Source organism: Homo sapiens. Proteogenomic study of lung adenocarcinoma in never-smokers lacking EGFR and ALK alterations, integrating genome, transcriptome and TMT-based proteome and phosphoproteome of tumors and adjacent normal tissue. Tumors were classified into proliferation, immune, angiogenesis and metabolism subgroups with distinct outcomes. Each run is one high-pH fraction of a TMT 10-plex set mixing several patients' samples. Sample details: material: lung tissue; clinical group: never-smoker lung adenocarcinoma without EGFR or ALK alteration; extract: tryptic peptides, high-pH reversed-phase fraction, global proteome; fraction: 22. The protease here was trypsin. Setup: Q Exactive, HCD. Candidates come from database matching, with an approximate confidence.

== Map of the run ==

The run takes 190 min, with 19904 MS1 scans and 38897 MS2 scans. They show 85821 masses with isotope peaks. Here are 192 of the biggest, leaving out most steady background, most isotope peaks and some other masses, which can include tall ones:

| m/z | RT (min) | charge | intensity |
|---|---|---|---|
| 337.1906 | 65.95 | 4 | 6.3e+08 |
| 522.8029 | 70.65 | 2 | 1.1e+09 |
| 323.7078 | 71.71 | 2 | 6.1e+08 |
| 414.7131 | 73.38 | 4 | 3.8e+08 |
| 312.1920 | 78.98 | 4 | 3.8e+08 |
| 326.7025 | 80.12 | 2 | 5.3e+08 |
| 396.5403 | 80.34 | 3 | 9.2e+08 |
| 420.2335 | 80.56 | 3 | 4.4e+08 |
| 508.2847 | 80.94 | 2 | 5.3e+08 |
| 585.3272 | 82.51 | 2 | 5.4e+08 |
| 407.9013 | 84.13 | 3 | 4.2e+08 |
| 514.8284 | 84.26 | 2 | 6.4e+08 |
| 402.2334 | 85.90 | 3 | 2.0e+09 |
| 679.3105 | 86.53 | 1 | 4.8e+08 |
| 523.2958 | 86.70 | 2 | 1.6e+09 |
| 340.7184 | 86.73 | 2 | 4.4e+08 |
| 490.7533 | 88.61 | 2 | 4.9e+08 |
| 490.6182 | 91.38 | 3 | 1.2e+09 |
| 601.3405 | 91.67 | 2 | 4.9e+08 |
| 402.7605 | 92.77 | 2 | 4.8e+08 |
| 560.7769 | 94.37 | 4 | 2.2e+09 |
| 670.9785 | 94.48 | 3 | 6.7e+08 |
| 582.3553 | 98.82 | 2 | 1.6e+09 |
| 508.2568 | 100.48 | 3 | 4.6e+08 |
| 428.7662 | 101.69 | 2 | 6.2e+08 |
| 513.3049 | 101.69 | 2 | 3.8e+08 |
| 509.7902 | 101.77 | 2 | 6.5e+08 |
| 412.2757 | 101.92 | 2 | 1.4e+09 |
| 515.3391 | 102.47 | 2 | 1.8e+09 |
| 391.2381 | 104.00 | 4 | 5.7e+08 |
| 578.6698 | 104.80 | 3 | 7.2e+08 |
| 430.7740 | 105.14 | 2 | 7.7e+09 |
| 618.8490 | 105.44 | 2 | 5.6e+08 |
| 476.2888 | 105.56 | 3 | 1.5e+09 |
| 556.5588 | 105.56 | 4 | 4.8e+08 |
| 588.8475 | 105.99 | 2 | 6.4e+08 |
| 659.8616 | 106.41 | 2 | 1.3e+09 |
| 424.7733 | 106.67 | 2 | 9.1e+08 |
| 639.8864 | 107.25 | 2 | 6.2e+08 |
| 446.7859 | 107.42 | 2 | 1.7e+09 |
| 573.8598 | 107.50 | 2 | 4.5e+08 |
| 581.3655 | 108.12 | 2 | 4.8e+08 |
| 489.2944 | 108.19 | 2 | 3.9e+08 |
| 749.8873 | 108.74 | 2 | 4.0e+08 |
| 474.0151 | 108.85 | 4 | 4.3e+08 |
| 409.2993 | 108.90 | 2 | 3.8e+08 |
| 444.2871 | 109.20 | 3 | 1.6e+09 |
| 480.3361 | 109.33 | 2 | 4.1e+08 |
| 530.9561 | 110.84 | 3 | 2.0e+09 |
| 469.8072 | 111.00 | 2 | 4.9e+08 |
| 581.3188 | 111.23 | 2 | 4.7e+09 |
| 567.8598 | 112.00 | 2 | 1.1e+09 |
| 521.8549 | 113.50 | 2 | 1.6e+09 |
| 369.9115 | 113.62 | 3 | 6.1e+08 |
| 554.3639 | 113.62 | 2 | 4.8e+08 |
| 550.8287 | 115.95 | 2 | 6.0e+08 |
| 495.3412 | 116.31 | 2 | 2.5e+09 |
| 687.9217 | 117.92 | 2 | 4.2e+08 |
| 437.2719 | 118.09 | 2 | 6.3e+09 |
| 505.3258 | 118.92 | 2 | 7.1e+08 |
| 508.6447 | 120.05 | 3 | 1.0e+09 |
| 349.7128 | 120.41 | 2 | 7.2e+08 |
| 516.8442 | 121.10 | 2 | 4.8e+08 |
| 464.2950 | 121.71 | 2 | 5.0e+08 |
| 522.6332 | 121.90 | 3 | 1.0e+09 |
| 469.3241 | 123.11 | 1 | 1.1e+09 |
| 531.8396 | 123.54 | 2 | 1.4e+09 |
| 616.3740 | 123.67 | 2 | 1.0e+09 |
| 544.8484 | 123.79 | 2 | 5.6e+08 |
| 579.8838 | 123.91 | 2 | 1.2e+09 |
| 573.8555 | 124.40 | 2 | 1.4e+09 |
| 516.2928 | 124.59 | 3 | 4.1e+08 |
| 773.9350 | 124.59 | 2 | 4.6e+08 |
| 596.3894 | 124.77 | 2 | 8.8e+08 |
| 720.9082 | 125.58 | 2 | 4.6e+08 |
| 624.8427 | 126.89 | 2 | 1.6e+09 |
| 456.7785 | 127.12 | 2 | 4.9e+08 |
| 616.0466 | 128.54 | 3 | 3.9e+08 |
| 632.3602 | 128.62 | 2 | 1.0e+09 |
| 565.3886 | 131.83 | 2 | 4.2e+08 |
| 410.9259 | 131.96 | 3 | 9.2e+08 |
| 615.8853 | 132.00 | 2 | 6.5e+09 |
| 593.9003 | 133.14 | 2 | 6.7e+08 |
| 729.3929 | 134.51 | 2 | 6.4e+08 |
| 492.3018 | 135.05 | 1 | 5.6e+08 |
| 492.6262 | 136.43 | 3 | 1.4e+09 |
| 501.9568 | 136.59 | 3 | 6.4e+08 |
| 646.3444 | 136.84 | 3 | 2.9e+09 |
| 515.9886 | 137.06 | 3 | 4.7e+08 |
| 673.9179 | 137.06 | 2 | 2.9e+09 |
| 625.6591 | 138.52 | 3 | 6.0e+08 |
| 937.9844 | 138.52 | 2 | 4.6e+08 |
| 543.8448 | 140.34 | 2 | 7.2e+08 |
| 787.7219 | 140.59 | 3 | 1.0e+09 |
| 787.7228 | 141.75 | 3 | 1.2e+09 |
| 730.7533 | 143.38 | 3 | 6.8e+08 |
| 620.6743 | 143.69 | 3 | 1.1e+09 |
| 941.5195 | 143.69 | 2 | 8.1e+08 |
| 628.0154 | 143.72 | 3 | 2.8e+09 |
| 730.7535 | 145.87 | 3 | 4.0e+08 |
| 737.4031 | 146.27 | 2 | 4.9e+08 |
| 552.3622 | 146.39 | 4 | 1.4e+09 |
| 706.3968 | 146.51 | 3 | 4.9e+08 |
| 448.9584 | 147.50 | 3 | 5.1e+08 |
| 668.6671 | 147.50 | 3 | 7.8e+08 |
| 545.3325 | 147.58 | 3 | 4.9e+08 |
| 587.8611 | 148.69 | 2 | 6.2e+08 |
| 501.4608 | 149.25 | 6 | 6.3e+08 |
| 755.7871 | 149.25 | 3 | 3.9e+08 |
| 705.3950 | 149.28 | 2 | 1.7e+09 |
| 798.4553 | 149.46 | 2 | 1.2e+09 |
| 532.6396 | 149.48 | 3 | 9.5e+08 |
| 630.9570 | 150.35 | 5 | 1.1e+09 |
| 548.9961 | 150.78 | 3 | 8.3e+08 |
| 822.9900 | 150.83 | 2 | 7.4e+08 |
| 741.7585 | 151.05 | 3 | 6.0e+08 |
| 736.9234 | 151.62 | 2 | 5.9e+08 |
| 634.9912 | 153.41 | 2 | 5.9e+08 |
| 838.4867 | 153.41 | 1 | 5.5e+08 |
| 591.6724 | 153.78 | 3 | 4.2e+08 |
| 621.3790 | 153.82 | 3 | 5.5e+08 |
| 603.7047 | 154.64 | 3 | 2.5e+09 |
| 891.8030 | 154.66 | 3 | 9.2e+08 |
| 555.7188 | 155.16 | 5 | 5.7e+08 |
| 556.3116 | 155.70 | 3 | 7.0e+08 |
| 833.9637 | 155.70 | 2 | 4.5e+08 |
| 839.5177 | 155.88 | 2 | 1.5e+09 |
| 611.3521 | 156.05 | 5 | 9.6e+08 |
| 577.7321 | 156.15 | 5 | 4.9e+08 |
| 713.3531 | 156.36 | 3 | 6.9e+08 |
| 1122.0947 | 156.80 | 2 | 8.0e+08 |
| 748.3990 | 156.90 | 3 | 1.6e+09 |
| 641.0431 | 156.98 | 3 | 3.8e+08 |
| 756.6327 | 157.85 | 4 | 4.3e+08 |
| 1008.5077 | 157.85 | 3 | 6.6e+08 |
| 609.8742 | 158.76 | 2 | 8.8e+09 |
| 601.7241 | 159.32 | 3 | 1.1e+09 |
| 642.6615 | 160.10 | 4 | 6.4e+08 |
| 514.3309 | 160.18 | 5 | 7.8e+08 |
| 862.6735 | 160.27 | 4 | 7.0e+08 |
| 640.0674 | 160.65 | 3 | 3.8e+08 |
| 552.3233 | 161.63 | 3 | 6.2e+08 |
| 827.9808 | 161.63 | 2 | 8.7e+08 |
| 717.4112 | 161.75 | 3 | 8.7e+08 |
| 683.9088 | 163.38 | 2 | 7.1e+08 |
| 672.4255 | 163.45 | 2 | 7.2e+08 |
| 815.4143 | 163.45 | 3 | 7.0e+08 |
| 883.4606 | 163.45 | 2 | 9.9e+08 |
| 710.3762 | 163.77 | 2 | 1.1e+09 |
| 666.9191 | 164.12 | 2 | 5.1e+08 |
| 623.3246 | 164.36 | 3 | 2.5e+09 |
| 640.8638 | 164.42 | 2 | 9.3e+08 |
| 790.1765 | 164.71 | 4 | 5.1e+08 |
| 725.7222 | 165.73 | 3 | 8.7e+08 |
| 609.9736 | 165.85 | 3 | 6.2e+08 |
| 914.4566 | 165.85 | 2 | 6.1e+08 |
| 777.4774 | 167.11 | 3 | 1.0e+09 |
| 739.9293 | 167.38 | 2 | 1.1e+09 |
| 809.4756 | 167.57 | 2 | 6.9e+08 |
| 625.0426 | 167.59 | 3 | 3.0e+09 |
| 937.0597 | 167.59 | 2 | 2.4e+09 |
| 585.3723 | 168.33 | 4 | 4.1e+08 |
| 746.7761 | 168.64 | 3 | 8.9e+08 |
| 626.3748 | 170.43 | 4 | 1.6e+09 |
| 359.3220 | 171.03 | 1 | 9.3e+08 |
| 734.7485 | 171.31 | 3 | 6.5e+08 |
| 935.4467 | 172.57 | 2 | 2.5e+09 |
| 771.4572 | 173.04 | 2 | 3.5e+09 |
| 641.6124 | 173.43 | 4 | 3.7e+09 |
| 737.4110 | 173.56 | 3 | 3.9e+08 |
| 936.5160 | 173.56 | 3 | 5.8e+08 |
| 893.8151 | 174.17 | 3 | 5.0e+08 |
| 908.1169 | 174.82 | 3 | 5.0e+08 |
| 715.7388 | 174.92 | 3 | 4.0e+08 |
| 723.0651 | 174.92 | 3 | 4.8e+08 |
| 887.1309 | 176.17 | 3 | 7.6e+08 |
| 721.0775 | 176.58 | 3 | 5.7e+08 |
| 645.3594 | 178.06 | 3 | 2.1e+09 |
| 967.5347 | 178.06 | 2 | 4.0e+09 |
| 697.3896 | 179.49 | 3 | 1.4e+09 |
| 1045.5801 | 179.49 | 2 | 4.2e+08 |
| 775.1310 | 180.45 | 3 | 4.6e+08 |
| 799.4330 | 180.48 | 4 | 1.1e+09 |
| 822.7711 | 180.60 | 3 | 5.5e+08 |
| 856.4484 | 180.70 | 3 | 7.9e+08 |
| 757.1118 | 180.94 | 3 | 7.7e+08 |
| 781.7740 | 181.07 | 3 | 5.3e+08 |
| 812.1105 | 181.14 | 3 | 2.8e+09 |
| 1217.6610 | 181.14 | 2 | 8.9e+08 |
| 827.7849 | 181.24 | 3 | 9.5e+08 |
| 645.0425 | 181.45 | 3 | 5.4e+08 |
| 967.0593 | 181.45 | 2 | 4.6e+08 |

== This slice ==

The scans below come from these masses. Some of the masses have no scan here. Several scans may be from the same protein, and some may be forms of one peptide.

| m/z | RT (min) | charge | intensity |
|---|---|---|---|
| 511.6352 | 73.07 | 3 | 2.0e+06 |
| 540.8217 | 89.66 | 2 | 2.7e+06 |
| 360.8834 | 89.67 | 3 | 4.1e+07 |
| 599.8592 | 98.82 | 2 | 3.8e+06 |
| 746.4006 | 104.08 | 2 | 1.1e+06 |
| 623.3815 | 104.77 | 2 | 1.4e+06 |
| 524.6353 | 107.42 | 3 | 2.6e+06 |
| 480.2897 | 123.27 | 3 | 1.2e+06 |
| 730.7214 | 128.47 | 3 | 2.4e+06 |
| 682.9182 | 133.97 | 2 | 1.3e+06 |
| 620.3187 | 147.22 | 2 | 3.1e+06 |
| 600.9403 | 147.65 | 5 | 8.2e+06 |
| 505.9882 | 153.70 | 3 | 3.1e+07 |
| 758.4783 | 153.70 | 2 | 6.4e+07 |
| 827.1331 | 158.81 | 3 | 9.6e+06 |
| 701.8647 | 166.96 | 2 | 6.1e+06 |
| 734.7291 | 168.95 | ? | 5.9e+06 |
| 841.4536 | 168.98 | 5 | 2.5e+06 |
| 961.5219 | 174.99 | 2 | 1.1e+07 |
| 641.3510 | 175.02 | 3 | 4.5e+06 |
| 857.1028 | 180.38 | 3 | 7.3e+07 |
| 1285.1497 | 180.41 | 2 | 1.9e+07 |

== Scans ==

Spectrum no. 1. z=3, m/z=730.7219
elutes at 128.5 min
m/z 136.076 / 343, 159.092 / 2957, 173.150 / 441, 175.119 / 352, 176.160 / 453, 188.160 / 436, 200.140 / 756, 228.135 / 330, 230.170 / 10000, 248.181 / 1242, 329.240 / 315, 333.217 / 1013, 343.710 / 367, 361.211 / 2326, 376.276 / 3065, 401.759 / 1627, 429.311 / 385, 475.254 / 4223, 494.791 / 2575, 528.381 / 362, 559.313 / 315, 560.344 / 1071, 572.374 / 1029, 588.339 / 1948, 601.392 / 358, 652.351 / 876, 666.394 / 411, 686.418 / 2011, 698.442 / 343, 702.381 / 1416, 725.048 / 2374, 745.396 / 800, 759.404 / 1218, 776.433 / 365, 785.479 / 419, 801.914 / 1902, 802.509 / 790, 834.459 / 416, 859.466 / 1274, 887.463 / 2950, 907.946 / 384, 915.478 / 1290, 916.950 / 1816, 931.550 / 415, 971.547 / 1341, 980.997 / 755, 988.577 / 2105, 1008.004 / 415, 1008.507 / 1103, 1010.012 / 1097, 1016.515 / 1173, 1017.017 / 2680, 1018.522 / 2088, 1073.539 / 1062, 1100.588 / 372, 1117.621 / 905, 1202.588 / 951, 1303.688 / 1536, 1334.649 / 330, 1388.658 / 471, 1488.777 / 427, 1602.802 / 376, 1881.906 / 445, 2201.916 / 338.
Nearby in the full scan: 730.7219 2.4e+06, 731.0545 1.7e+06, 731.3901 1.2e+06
Peak annotations: 376.276 y1 +K[TMT6plex], 802.509 y5, 401.759 y5²⁺, 931.550 y6 +E, 988.577 y7 +G, 494.791 y7²⁺, 1117.621 y8 +E, 559.313 y8²⁺, 1303.688 y9 +W, 652.351 y9²⁺, 1488.777 y11 +GQ, 801.914 y12²⁺ +N, 915.478 y14²⁺ +NI, 361.211 b1 +[TMT6plex]-M, 475.254 b2 +N, 588.339 b3 +I, 702.381 b4 +N, 759.404 b5 +G, 887.463 b6 +Q, 1073.539 b7 +W, 1202.588 b8 +E, 1388.658 b10 +GE, 907.946 b14²⁺, 572.374 y3-NH3, 686.418 y4-NH3, 343.710 y4-NH3²⁺, 785.479 y5-NH3, 971.547 y7-NH3, 1100.588 y8-NH3, 333.217 a1, 560.344 a3, 859.466 a6, 725.048 prec-NH3³⁺, 200.140 NI-CO internal, 228.135 NI internal, 159.092 imm. W, 230.170 whole tag
Best hit: [TMT6plex]-MNINGQWEGEVNGRK[TMT6plex] (prob. 99%)
Source protein: Crk-like protein (CRKL, P46109)

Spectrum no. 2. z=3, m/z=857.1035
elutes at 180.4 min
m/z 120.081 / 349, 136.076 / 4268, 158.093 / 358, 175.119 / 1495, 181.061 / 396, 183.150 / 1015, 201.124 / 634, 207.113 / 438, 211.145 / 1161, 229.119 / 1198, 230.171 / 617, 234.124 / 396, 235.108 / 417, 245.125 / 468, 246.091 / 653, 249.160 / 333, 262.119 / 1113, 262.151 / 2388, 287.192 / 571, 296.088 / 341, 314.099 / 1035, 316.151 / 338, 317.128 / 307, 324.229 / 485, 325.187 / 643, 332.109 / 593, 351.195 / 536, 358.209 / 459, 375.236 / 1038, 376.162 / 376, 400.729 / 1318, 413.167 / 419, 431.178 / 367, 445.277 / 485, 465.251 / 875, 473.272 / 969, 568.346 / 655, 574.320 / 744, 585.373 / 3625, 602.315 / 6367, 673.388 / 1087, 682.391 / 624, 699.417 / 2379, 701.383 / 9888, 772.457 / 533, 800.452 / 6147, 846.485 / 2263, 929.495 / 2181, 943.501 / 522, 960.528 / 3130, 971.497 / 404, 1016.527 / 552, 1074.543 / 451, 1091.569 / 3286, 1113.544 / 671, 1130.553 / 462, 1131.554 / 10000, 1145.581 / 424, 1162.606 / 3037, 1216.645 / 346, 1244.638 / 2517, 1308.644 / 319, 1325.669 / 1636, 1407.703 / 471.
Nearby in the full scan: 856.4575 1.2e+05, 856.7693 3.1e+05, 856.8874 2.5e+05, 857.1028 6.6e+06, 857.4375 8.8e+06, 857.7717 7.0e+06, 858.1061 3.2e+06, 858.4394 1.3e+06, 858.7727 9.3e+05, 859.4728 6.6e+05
Peak annotations: 175.119 y1 +R, 262.151 y2 +S, 375.236 y3 +I, 585.373 y5 +PI, 699.417 y6 +N, 846.485 y7 +F, 960.528 y8 +N, 1091.569 y9 +M, 1162.606 y10 +A, 1325.669 y11 +Y, 287.192 b1 +[TMT6plex]-G, 473.272 b2 +W, 602.315 b3 +E, 701.383 b4 +V, 800.452 b5 +V, 929.495 b6 +E, 1016.527 b7 +S, 1131.554 b8 +D, 1244.638 b9 +L, 1407.703 b10 +Y, 158.093 y1-NH3, 245.125 y2-NH3, 358.209 y3-NH3, 568.346 y5-NH3, 682.391 y6-NH3, 943.501 y8-NH3, 1074.543 y9-NH3, 1145.581 y10-NH3, 1308.644 y11-NH3, 1113.544 b8-H2O, 445.277 a2, 574.320 a3, 673.388 a4, 772.457 a5, 1216.645 a9, 183.150 PI-CO internal, 201.124 IS internal, 207.113 YA-CO internal, 211.145 PI internal, 229.119 EV internal, 234.124 NF-CO internal, 235.108 YA internal, 246.091 MN internal, 262.119 NF internal, 314.099 ESD-H2O internal, 316.151 VES internal, 317.128 AMN internal, 324.229 PII internal, 325.187 NPI internal, 332.109 ESD internal, 376.162 NFN internal, 431.178 VESD internal, 120.081 imm. F, 136.076 imm. Y, 230.171 whole tag
Best hit: [TMT6plex]-GWEVVESDLYAMNFNPIISR (prob. 99%)
Source protein: NAD(P)H dehydrogenase [quinone] 1 (NQO1, P15559)

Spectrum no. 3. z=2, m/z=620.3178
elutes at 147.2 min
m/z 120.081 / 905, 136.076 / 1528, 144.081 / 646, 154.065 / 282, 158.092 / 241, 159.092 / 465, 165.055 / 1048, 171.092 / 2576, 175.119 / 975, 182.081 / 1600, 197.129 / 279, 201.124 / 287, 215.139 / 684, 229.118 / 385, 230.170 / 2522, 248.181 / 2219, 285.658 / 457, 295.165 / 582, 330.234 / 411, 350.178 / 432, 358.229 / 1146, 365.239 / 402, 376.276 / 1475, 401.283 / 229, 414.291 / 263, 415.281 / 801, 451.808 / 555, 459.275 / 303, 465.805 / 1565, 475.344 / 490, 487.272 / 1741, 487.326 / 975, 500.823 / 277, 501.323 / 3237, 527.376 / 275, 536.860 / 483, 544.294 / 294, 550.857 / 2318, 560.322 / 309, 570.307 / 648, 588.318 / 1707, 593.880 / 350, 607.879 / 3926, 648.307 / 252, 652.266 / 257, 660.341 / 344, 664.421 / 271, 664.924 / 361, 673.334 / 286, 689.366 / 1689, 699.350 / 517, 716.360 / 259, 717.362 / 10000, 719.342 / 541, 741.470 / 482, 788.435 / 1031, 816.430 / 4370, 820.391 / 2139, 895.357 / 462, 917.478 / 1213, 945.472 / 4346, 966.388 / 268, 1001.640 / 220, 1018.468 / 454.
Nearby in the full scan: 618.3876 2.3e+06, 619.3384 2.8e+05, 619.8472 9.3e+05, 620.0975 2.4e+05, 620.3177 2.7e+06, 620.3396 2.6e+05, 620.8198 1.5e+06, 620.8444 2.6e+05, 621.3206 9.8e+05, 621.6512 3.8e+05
Peak annotations: 182.081 y1 +Y, 295.165 y2 +L, 358.229 b1 +[TMT6plex]-Q, 487.272 b2 +E, 588.318 b3 +T, 717.362 b4 +E, 816.430 b5 +V, 945.472 b6 +E, 570.307 b3-H2O, 699.350 b4-H2O, 330.234 a1, 459.275 a2, 560.322 a3, 689.366 a4, 788.435 a5, 917.478 a6, 201.124 EV-CO internal, 229.118 EV internal, 136.076 imm. Y, 230.170 whole tag
Best hit: [TMT6plex]-QETEVELY (prob. 99%)
Source protein: Ras-related protein Rab-7a (RAB7A, P51149)

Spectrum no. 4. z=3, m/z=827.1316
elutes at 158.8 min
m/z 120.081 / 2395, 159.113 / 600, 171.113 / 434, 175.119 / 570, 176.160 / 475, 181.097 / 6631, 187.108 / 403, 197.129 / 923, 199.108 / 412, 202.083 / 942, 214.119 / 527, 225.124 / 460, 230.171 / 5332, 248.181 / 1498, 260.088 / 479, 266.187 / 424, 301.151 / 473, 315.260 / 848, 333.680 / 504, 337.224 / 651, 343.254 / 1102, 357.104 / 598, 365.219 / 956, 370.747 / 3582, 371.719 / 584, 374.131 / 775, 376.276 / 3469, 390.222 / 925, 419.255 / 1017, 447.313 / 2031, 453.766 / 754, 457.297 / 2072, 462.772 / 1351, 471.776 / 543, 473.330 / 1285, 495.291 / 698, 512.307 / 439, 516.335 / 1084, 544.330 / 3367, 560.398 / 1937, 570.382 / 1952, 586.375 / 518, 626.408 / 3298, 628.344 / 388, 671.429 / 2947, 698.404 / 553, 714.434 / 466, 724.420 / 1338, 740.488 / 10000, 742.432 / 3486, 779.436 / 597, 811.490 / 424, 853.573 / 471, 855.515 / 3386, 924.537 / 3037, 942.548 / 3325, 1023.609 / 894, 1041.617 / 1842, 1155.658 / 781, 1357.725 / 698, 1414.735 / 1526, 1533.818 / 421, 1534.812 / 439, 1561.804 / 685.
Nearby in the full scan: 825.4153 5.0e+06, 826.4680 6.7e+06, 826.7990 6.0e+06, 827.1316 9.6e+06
Peak annotations: 376.276 y1 +K[TMT6plex], 447.313 y2 +A, 560.398 y3 +L, 343.254 b1 +[TMT6plex]-L, 457.297 b2 +N, 544.330 b3 +S, 742.432 b5 +PT, 855.515 b6 +L, 942.548 b7 +S, 1041.617 b8 +V, 1155.658 b9 +N, 1357.725 b11 +SD, 1414.735 b12 +G, 1561.804 b13 +F, 740.488 y5-CH4SO, 853.573 y6-CH4SO, 724.420 b5-H2O, 924.537 b7-H2O, 1023.609 b8-H2O, 315.260 a1, 516.335 a3, 714.434 a5, 1533.818 a13, 159.113 SV-CO internal, 171.113 PT-CO internal, 181.097 PT-H2O internal, 187.108 SV internal, 199.108 PT internal, 202.083 NS internal, 214.119 VN internal, 260.088 SDG internal, 301.151 SVN internal, 374.131 NSDG internal, 120.081 imm. F, 230.171 whole tag, 1534.812 a13 13C
Best hit: [TMT6plex]-LNSPTLSVNSDGFIPM[Oxidation]LAK[TMT6plex] at M+1 (prob. 85%); [TMT6plex]-LNSPTLSVNSDGFIP[Oxidation]MLAK[TMT6plex] at M+1 (prob. 10%)
Source protein: Conserved oligomeric Golgi complex subunit 3 (COG3, Q96JB2)

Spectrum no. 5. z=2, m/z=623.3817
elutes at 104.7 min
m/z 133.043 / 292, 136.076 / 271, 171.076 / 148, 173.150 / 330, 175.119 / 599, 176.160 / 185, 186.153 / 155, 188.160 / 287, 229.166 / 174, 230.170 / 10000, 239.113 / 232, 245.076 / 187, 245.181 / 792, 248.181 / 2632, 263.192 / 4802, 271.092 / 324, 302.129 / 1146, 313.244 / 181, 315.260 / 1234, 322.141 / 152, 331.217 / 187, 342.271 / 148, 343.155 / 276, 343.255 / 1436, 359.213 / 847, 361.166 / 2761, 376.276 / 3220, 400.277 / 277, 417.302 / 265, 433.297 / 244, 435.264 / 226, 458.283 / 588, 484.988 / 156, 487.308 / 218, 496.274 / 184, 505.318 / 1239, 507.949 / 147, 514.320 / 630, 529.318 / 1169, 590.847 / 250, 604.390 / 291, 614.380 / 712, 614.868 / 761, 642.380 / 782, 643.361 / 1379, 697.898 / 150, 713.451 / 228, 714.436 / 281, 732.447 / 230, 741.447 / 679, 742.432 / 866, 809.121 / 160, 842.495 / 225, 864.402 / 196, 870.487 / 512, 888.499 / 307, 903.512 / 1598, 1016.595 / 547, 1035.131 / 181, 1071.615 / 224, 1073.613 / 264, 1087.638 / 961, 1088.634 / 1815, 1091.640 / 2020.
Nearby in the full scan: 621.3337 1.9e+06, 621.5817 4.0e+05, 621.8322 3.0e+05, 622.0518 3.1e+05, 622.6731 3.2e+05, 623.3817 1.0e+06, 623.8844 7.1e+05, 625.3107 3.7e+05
Peak annotations: 376.276 y1 +K[TMT6plex], 505.318 y2 +E, 604.390 y3 +V, 732.447 y4 +Q, 903.512 y6 +GN, 343.255 b1 +[TMT6plex]-I, 400.277 b2 +G, 514.320 b3 +N, 642.380 b4 +Q, 741.447 b5 +V, 870.487 b6 +E, 487.308 y2-H2O, 714.436 y4-H2O, 315.260 a1, 713.451 a5, 842.495 a6, 614.380 prec-H2O²⁺, 614.868 prec-NH3²⁺, 230.170 whole tag
Best hit: [TMT6plex]-IGNQVEK[TMT6plex] (prob. 99%)
Source protein: Zinc finger protein 813 (ZNF813, Q6ZN06) (or a close relative)

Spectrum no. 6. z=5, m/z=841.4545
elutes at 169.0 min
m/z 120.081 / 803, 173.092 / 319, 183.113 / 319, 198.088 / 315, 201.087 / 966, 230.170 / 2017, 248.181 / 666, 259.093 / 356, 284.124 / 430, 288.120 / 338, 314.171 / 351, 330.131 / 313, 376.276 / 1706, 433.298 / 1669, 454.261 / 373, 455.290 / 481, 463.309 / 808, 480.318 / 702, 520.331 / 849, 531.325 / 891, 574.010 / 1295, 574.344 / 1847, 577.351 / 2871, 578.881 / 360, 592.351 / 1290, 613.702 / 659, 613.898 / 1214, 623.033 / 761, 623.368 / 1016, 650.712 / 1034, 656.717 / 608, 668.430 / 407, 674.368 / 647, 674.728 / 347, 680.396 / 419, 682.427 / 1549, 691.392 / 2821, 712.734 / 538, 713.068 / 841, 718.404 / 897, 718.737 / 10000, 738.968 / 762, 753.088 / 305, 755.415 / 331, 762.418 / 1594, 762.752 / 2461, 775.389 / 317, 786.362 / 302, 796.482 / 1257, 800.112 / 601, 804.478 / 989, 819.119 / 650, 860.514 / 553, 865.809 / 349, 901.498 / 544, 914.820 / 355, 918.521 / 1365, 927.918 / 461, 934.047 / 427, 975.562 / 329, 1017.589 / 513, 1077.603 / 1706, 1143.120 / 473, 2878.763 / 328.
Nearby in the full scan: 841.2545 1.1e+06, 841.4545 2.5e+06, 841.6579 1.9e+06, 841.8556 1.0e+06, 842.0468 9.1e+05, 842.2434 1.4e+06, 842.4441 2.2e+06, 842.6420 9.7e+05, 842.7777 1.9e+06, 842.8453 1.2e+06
Peak annotations: 376.276 y1 +K[TMT6plex], 433.298 y2 +G, 520.331 y3 +S, 577.351 y4 +G, 691.392 y5 +N, 804.478 y6 +L, 918.521 y7 +N, 1017.589 y8 +V, 480.318 b5²⁺, 613.898 b8²⁺ +PVA, 682.427 b9²⁺ +H, 455.290 b9³⁺, 738.968 b10²⁺ +I, 796.482 b11²⁺ +D, 531.325 b11³⁺, 860.514 b12²⁺ +Q, 574.010 b12³⁺, 934.047 b13²⁺ +F, 623.033 b13³⁺, 656.717 b14³⁺ +T, 680.396 b15³⁺ +A, 1077.603 b16²⁺ +D, 718.737 b16³⁺, 1143.120 b17²⁺ +M, 762.418 b17³⁺, 800.112 b18³⁺ +L, 819.119 b19³⁺ +G, 914.820 b22³⁺ +SAE, 674.368 y5-NH3, 901.498 y7-NH3, 975.562 b14-H2O²⁺, 173.092 TA internal, 201.087 AE internal, 259.093 EE internal, 288.120 TAD internal, 314.171 AEL internal, 330.131 AEE internal, 120.081 imm. F, 230.170 whole tag, 574.344 b12³⁺ 13C, 623.368 b13³⁺ 13C, 762.752 b17³⁺ 13C
Best hit: [TMT6plex]-TIGTK[TMT6plex]PVAHIDQFTADMLGSAELAEEVNLNGSGK[TMT6plex] at M+2 (prob. 99%)
Source protein: T-complex protein 1 subunit delta (CCT4, P50991)

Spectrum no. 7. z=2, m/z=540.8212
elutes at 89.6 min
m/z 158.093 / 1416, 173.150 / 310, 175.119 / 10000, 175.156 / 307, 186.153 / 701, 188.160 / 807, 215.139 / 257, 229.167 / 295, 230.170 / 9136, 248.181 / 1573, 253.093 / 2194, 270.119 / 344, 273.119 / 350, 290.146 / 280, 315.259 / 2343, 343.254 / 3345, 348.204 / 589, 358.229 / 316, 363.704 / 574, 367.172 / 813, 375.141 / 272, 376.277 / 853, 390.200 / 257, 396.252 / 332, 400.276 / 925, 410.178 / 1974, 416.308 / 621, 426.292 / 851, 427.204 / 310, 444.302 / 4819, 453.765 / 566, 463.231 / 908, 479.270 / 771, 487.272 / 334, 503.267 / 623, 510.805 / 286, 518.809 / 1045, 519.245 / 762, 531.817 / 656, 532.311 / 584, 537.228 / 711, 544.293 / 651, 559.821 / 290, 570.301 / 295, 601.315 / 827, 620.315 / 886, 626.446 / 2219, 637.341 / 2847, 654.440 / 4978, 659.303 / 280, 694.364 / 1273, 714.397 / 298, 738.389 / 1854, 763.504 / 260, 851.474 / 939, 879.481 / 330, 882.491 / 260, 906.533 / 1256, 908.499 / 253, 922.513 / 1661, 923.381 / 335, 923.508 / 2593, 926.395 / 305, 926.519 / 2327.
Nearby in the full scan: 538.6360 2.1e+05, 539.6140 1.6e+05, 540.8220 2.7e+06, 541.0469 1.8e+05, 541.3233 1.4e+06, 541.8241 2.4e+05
Peak annotations: 175.119 y1 +R, 290.146 y2 +D, 427.204 y3 +H, 637.341 y5 +PI, 738.389 y6 +T, 343.254 b1 +[TMT6plex]-L, 444.302 b2 +T, 654.440 b4 +PI, 396.252 b5²⁺ +H, 906.533 b6 +D, 453.765 b6²⁺, 158.093 y1-NH3, 273.119 y2-NH3, 410.178 y3-NH3, 620.315 y5-NH3, 426.292 b2-H2O, 315.259 a1, 416.308 a2, 626.446 a4, 531.817 prec-H2O²⁺, 532.311 prec-NH3²⁺, 253.093 HD internal, 348.204 PIH internal, 463.231 PIHD internal, 230.170 whole tag
Best hit: [TMT6plex]-LTPIHDR (prob. 90%)
Source protein: Proteasome subunit beta type-6 (PSMB6, P28072)

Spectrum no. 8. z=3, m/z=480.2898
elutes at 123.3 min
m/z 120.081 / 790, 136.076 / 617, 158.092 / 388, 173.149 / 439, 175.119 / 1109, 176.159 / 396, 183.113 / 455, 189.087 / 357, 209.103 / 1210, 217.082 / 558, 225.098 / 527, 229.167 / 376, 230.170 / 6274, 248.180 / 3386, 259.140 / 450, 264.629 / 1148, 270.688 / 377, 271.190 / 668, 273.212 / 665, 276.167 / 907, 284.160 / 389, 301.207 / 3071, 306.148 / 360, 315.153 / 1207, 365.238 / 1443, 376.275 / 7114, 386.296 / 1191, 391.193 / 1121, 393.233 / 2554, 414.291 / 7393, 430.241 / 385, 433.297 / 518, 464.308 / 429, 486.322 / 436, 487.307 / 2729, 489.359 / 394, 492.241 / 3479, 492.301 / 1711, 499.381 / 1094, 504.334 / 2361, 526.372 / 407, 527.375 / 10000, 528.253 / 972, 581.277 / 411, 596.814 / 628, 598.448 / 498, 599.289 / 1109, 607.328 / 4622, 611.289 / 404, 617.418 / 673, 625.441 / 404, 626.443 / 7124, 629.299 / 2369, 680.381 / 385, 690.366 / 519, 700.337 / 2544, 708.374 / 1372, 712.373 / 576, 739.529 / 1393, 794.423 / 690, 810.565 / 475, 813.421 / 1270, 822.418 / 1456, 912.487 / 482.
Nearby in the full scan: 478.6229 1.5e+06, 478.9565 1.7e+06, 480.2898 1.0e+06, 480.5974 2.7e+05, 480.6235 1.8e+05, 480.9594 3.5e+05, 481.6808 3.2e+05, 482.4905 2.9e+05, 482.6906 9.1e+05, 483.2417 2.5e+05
Peak annotations: 276.167 y2 +RT, 492.241 y4 +SE, 629.299 y5 +H, 315.153 y5²⁺, 700.337 y6 +A, 813.421 y7 +L, 912.487 y8 +V, 301.207 b1 +[TMT6plex]-A, 414.291 b2 +L, 527.375 b3 +I, 626.443 b4 +V, 739.529 b5 +L, 810.565 b6 +A, 259.140 y2-NH3, 611.289 y5-H2O, 306.148 y5-H2O²⁺, 273.212 a1, 386.296 a2, 499.381 a3, 598.448 a4, 189.087 SE-CO internal, 209.103 AH internal, 217.082 SE internal, 225.098 HS internal, 230.170 whole tag
Best hit: [TMT6plex]-ALIVLAHSERT (prob. 99%)
Source protein: NAD(P)H dehydrogenase [quinone] 1 (NQO1, P15559)

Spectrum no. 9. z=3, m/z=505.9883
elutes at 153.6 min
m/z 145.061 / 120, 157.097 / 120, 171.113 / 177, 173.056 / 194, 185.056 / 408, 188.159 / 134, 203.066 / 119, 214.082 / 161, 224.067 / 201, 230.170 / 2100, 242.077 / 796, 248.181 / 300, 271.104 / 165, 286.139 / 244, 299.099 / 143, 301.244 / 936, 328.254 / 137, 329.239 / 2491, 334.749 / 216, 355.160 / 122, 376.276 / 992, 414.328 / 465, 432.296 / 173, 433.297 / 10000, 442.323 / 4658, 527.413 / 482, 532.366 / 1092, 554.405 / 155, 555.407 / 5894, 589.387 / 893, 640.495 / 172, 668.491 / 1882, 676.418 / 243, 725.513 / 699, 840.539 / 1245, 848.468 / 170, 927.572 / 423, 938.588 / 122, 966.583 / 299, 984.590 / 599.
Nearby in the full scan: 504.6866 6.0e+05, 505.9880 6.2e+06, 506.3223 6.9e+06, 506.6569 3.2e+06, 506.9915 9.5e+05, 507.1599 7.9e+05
Peak annotations: 376.276 y1 +K[TMT6plex], 433.297 y2 +G, 532.366 y3 +V, 589.387 y4 +G, 676.418 y5 +S, 848.468 y7 +GD, 329.239 b1 +[TMT6plex]-V, 442.323 b2 +I, 555.407 b3 +I, 668.491 b4 +L, 725.513 b5 +G, 840.539 b6 +D, 927.572 b7 +S, 984.590 b8 +G, 966.583 b8-H2O, 301.244 a1, 414.328 a2, 527.413 a3, 640.495 a4, 145.061 SG internal, 157.097 GV internal, 171.113 LG internal, 173.056 GD internal, 185.056 DS-H2O internal, 203.066 DS internal, 286.139 LGD internal, 230.170 whole tag
Best hit: [TMT6plex]-VIILGDSGVGK[TMT6plex] (prob. 99%)
Source protein: Ras-related protein Rab-7a (RAB7A, P51149)

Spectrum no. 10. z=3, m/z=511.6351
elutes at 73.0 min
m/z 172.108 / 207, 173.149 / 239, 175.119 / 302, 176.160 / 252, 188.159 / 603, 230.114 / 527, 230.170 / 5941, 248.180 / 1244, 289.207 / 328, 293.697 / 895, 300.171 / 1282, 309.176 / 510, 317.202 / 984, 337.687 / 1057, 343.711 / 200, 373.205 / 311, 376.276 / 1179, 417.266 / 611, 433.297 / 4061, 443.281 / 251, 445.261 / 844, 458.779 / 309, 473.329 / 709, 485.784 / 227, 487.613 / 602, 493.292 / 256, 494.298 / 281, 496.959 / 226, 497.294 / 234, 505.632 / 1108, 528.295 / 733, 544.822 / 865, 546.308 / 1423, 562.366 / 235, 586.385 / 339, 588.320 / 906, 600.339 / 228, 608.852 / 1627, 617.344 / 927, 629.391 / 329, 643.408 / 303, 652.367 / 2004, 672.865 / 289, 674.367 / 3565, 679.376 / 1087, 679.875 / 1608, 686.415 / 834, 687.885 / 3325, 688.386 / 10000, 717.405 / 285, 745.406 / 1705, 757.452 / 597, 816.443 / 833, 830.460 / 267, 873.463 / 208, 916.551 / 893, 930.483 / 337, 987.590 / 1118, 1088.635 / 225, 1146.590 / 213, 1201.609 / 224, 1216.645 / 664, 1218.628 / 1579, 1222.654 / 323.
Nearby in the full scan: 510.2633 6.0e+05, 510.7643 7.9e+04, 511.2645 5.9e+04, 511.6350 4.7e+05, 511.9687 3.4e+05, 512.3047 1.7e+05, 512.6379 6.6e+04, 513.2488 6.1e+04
Peak annotations: 376.276 y1 +K[TMT6plex], 433.297 y2 +G, 916.551 y8, 458.779 y8²⁺, 987.590 y9 +A, 494.298 y9²⁺, 1088.635 y10 +T, 544.822 y10²⁺, 608.852 y12²⁺ +GA, 317.202 b1 +[TMT6plex]-S, 445.261 b3 +GA, 546.308 b4 +T, 617.344 b5 +A, 674.367 b6 +G, 745.406 b7 +A, 816.443 b8 +A, 873.463 b9 +G, 930.483 b10 +G, 586.385 y3-NH3, 293.697 y3-NH3²⁺, 643.408 y4-NH3, 485.784 y9-NH3²⁺, 600.339 y12-NH3²⁺, 528.295 b4-H2O, 289.207 a1, 417.266 a3, 717.405 a7, 505.632 prec-H2O³⁺, 230.114 GAT internal, 230.170 whole tag
Best hit: [TMT6plex]-SGATAGAAGGR[Methyl]GK[TMT6plex] (prob. 90%)
Source protein: T-complex protein 1 subunit delta (CCT4, P50991)

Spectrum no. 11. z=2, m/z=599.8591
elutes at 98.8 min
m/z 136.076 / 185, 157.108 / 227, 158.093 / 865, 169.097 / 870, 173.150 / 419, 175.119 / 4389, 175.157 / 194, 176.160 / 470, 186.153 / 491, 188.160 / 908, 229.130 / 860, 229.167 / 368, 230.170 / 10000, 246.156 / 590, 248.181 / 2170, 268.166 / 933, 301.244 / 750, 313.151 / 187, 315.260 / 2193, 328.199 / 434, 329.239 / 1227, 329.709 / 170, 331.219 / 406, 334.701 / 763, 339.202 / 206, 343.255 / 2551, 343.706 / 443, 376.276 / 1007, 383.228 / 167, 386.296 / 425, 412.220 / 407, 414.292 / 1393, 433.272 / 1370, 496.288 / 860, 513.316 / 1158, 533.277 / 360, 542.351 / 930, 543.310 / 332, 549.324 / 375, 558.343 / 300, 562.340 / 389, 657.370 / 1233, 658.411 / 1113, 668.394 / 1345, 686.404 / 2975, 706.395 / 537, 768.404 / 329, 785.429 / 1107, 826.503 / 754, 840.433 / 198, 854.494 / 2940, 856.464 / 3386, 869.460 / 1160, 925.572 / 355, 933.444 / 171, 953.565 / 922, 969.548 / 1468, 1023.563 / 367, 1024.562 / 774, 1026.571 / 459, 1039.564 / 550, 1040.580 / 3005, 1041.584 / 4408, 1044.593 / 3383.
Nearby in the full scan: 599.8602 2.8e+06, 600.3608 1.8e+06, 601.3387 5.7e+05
Peak annotations: 175.119 y1 +R, 246.156 y2 +A, 513.316 y5 +PAV, 657.370 y7 +GS, 785.429 y8 +Q, 856.464 y9 +A, 343.255 b1 +[TMT6plex]-L, 414.292 b2 +A, 542.351 b3 +Q, 686.404 b5 +GS, 854.494 b7 +PA, 953.565 b8 +V, 157.108 y1-H2O, 158.093 y1-NH3, 229.130 y2-NH3, 328.199 y3-NH3, 496.288 y5-NH3, 768.404 y8-NH3, 668.394 b5-H2O, 315.260 a1, 386.296 a2, 658.411 a5, 826.503 a7, 925.572 a8, 169.097 PA internal, 268.166 PAV internal, 313.151 GSPA internal, 339.202 PAVA internal, 230.170 whole tag
Best hit: [TMT6plex]-LAQGSPAVAR (prob. 99%)
Source protein: SH3 and PX domain-containing protein 2A (SH3PXD2A, Q5TCZ1)

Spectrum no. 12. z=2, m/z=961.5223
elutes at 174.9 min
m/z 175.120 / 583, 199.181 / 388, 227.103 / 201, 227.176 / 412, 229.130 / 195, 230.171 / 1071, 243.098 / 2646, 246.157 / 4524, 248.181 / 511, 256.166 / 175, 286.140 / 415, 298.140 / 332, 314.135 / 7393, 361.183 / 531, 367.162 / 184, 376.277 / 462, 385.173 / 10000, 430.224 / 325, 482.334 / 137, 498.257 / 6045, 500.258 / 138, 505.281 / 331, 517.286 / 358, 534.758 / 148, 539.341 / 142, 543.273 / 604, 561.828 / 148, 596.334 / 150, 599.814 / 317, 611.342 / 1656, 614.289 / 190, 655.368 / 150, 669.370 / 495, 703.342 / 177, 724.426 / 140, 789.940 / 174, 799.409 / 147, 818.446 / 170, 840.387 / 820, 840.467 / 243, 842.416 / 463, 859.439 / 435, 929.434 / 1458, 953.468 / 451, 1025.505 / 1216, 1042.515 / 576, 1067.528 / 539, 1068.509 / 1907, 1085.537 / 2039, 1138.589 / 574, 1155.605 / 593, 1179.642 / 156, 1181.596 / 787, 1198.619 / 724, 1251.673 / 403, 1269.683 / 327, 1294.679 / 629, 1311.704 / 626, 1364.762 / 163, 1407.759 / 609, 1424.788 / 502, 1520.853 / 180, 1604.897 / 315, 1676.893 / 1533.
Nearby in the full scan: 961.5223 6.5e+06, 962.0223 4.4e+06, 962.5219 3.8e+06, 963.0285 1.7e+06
Peak annotations: 175.120 y1 +R, 246.157 y2 +A, 361.183 y3 +D, 517.286 y4 +R, 859.439 y8, 1085.537 y10 +PE, 543.273 y10²⁺, 1198.619 y11 +L, 599.814 y11²⁺, 1311.704 y12 +L, 1424.788 y13 +L, 243.098 b2 +[Acetyl]-AE, 314.135 b3 +A, 385.173 b4 +A, 498.257 b5 +L, 611.342 b6 +L, 724.426 b7 +L, 1676.893 b16, 229.130 y2-NH3, 500.258 y4-NH3, 842.416 y8-NH3, 1067.528 y10-H2O, 1068.509 y10-NH3, 534.758 y10-NH3²⁺, 1181.596 y11-NH3, 1294.679 y12-NH3, 1407.759 y13-NH3, 1520.853 y14-NH3, 367.162 b4-H2O, 286.140 a3, 199.181 LL-CO internal, 227.103 PE internal, 227.176 LL internal, 256.166 AAL internal, 298.140 PEA internal
Best hit: [Acetyl]-AEAALLLLPEAAAERDAR (prob. 99%)
Source protein: Conserved oligomeric Golgi complex subunit 3 (COG3, Q96JB2)

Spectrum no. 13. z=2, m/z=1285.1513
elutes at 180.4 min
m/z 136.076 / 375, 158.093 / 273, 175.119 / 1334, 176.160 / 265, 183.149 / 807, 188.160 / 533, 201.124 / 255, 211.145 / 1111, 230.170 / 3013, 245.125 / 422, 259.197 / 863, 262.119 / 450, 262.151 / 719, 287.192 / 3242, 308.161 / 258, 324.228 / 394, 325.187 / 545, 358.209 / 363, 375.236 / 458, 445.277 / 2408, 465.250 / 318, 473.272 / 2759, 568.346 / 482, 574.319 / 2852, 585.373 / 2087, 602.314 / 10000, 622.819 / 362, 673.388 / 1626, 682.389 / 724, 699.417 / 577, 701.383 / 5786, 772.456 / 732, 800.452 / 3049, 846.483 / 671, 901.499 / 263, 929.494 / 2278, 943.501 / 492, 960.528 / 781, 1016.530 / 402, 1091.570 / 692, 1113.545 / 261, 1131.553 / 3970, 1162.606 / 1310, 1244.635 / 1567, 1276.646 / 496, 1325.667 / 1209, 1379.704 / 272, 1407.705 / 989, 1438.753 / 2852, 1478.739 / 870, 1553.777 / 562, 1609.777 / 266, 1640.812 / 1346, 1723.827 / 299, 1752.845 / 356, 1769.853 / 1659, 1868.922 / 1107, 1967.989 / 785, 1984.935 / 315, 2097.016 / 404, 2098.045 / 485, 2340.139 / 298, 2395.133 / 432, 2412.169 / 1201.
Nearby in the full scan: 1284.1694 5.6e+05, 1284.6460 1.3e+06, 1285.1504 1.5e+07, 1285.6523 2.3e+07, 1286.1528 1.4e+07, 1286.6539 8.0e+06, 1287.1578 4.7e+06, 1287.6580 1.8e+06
Same neutral mass as scan 2, in a different charge state and at about the same time. Shared peaks include scan 2's y3, y5, y6, y7, y8, y9, y10 and y11.
Peak annotations: 175.119 y1 +R, 262.151 y2 +S, 375.236 y3 +I, 585.373 y5 +PI, 699.417 y6 +N, 846.483 y7 +F, 960.528 y8 +N, 1091.570 y9 +M, 1162.606 y10 +A, 1325.667 y11 +Y, 1438.753 y12 +L, 1553.777 y13 +D, 1640.812 y14 +S, 1769.853 y15 +E, 1868.922 y16 +V, 1967.989 y17 +V, 287.192 b1 +[TMT6plex]-G, 473.272 b2 +W, 602.314 b3 +E, 701.383 b4 +V, 800.452 b5 +V, 929.494 b6 +E, 1016.530 b7 +S, 1131.553 b8 +D, 1244.635 b9 +L, 1407.705 b10 +Y, 1478.739 b11 +A, 1609.777 b12 +M, 1723.827 b13 +N, 1984.935 b15 +FN, 158.093 y1-NH3, 245.125 y2-NH3, 358.209 y3-NH3, 568.346 y5-NH3, 682.389 y6-NH3, 943.501 y8-NH3, 1113.545 b8-H2O, 259.197 a1, 445.277 a2, 574.319 a3, 673.388 a4, 772.456 a5, 901.499 a6, 1379.704 a10, 1276.646 prec-NH3²⁺, 183.149 PI-CO internal, 201.124 IS internal, 211.145 PI internal, 262.119 NF internal, 324.228 PII internal, 325.187 NPI internal, 136.076 imm. Y, 230.170 whole tag
Best hit: [TMT6plex]-GWEVVESDLYAMNFNPIISR (prob. 99%)
Source protein: NAD(P)H dehydrogenase [quinone] 1 (NQO1, P15559)

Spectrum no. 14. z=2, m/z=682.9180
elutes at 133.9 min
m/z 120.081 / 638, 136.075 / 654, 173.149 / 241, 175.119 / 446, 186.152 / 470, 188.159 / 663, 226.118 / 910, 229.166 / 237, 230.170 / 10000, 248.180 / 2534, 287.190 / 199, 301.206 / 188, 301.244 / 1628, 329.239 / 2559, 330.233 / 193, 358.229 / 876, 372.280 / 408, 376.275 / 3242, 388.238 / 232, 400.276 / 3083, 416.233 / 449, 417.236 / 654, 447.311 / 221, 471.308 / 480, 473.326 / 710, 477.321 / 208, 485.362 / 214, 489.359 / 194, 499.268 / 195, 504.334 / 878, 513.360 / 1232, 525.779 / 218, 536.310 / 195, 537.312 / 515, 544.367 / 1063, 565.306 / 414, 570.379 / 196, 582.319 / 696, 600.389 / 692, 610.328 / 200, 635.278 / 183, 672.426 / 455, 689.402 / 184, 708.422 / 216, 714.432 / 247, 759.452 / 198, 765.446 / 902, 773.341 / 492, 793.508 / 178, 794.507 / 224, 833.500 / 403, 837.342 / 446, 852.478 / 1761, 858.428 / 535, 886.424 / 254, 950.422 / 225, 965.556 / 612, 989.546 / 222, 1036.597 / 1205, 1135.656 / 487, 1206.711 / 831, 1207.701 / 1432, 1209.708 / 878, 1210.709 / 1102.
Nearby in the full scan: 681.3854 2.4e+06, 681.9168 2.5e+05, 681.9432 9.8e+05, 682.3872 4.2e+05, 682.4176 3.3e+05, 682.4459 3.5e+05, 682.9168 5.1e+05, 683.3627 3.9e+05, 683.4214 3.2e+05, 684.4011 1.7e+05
Peak annotations: 376.275 y1 +K[TMT6plex], 504.334 y2 +Q, 708.422 y4 +GF, 765.446 y5 +G, 852.478 y6 +S, 965.556 y7 +I, 1036.597 y8 +A, 329.239 b1 +[TMT6plex]-V, 400.276 b2 +A, 513.360 b3 +I, 600.389 b4 +S, 714.432 b6 +GG, 301.244 a1, 372.280 a2, 485.362 a3, 120.081 imm. F, 230.170 whole tag
Best hit: [TMT6plex]-VAISGGFQK[TMT6plex] (prob. 99%)
Source protein: Baculoviral IAP repeat-containing protein 1 (NAIP, Q13075)

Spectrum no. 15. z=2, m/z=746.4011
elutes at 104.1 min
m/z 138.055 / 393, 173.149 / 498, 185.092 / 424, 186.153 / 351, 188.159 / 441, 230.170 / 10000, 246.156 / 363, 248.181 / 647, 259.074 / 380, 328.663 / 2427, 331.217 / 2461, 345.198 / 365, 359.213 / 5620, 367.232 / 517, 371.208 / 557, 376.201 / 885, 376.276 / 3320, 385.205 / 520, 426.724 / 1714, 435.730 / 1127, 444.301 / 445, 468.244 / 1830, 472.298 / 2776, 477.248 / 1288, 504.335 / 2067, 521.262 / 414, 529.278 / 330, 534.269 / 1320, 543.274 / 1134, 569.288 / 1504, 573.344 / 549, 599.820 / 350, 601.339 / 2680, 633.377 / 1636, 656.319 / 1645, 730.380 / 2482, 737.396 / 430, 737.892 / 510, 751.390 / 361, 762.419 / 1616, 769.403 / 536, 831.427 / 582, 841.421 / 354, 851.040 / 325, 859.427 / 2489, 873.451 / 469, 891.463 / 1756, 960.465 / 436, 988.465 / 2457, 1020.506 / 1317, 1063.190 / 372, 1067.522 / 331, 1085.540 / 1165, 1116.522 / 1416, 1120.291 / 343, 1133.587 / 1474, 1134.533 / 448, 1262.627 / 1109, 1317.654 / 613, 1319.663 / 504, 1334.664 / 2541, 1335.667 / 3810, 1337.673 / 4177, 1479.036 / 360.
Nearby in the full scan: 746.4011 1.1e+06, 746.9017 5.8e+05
Peak annotations: 376.276 y1 +K[TMT6plex], 504.335 y2 +Q, 633.377 y3 +E, 762.419 y4 +E, 891.463 y5 +E, 1020.506 y6 +E, 1133.587 y7 +L, 359.213 b1 +[TMT6plex]-E, 472.298 b2 +L, 601.339 b3 +E, 730.380 b4 +E, 859.427 b5 +E, 988.465 b6 +E, 1116.522 b7 +Q, 873.451 y5-H2O, 841.421 b5-H2O, 331.217 a1, 444.301 a2, 573.344 a3, 831.427 a5, 737.396 prec-H2O²⁺, 737.892 prec-NH3²⁺, 230.170 whole tag
Best hit: [TMT6plex]-ELEEEEQK[TMT6plex] (prob. 99%)
Source protein: Baculoviral IAP repeat-containing protein 1 (NAIP, Q13075)

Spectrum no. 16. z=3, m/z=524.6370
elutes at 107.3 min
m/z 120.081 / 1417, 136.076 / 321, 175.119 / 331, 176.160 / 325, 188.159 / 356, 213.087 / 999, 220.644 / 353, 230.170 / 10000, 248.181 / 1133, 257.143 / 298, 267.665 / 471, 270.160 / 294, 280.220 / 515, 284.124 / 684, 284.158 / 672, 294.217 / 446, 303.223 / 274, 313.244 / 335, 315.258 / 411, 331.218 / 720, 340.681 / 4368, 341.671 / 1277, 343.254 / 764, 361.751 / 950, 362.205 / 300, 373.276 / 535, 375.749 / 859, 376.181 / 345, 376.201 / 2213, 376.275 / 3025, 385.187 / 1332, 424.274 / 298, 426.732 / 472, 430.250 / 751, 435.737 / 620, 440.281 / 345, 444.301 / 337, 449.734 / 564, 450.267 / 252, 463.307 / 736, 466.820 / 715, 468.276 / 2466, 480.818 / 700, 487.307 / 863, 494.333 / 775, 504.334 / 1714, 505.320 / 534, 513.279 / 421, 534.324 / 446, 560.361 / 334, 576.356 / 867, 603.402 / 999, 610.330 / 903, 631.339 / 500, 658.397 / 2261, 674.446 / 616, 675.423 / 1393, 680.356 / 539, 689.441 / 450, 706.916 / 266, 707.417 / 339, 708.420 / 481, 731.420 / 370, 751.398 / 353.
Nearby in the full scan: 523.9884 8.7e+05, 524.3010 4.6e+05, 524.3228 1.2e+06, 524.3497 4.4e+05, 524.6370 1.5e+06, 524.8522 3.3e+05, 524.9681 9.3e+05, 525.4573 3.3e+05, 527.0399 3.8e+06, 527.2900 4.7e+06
Peak annotations: 376.275 y1 +K[TMT6plex], 504.334 y2 +Q, 603.402 y3 +V, 674.446 y4 +A, 331.218 b1 +[TMT6plex]-T, 468.276 b2 +H, 680.356 b4 +PD, 340.681 b4²⁺, 751.398 b5 +A, 376.201 b5²⁺, 449.734 b6²⁺ +F, 487.307 y2-NH3, 450.267 b2-H2O, 303.223 a1, 440.281 a2, 284.124 PDA internal, 120.081 imm. F, 230.170 whole tag
Best hit: [TMT6plex]-THPDAFAVQK[TMT6plex] (prob. 99%)
Source protein: Uncharacterized protein KIAA1671 (KIAA1671, Q9BY89)

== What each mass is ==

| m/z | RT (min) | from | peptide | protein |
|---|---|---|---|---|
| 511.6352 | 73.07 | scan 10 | [TMT6plex]-SGATAGAAGGR[Methyl]GK[TMT6plex] | CCT4 |
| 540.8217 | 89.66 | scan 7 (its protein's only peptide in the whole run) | [TMT6plex]-LTPIHDR | PSMB6 (rests on one peptide) |
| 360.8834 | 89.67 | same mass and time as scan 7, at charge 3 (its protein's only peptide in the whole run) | [TMT6plex]-LTPIHDR | PSMB6 (rests on one peptide) |
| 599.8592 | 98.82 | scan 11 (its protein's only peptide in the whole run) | [TMT6plex]-LAQGSPAVAR | SH3PXD2A (rests on one peptide) |
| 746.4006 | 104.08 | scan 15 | [TMT6plex]-ELEEEEQK[TMT6plex] | NAIP |
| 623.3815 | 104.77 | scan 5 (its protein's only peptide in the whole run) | [TMT6plex]-IGNQVEK[TMT6plex] | ZNF813 (or a close relative) (rests on one peptide) |
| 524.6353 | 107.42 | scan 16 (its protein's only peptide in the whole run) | [TMT6plex]-THPDAFAVQK[TMT6plex] | KIAA1671 (rests on one peptide) |
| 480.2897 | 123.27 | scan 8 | [TMT6plex]-ALIVLAHSERT | NQO1 |
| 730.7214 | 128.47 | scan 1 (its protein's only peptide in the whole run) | [TMT6plex]-MNINGQWEGEVNGRK[TMT6plex] | CRKL (rests on one peptide) |
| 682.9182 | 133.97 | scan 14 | [TMT6plex]-VAISGGFQK[TMT6plex] | NAIP |
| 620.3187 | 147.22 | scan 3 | [TMT6plex]-QETEVELY | RAB7A |
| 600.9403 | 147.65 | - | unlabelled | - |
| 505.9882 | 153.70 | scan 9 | [TMT6plex]-VIILGDSGVGK[TMT6plex] | RAB7A |
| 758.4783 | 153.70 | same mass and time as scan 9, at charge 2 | [TMT6plex]-VIILGDSGVGK[TMT6plex] | RAB7A |
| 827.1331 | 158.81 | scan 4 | [TMT6plex]-LNSPTLSVNSDGFIPM[Oxidation]LAK[TMT6plex] at M+1 (site uncertain) | COG3 |
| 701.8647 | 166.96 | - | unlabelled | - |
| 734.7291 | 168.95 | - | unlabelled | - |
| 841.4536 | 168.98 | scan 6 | [TMT6plex]-TIGTK[TMT6plex]PVAHIDQFTADMLGSAELAEEVNLNGSGK[TMT6plex] at M+2 | CCT4 |
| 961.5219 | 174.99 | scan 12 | [Acetyl]-AEAALLLLPEAAAERDAR | COG3 |
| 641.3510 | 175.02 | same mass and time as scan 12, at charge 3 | [Acetyl]-AEAALLLLPEAAAERDAR | COG3 |
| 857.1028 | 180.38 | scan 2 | [TMT6plex]-GWEVVESDLYAMNFNPIISR | NQO1 |
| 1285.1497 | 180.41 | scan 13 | [TMT6plex]-GWEVVESDLYAMNFNPIISR | NQO1 |

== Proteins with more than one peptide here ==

- Scans 2, 8 and 13: 2 peptides of NAD(P)H dehydrogenase [quinone] 1 (NQO1, P15559). These scans cover residues 6-16 and 34-53 of its 274 residues.
- Scans 3 and 9: 2 peptides of Ras-related protein Rab-7a (RAB7A, P51149). These scans cover residues 11-21 and 176-183 of its 207 residues.
- Scans 4 and 12: 2 peptides of Conserved oligomeric Golgi complex subunit 3 (COG3, Q96JB2). These scans cover residues 2-19 and 210-228 of its 828 residues.
- Scans 6 and 10: 2 peptides of T-complex protein 1 subunit delta (CCT4, P50991). These scans cover residues 9-21 and 339-372 of its 539 residues.
- Scans 14 and 15: 2 peptides of Baculoviral IAP repeat-containing protein 1 (NAIP, Q13075). These scans cover residues 37-44 and 1285-1293 of its 1403 residues.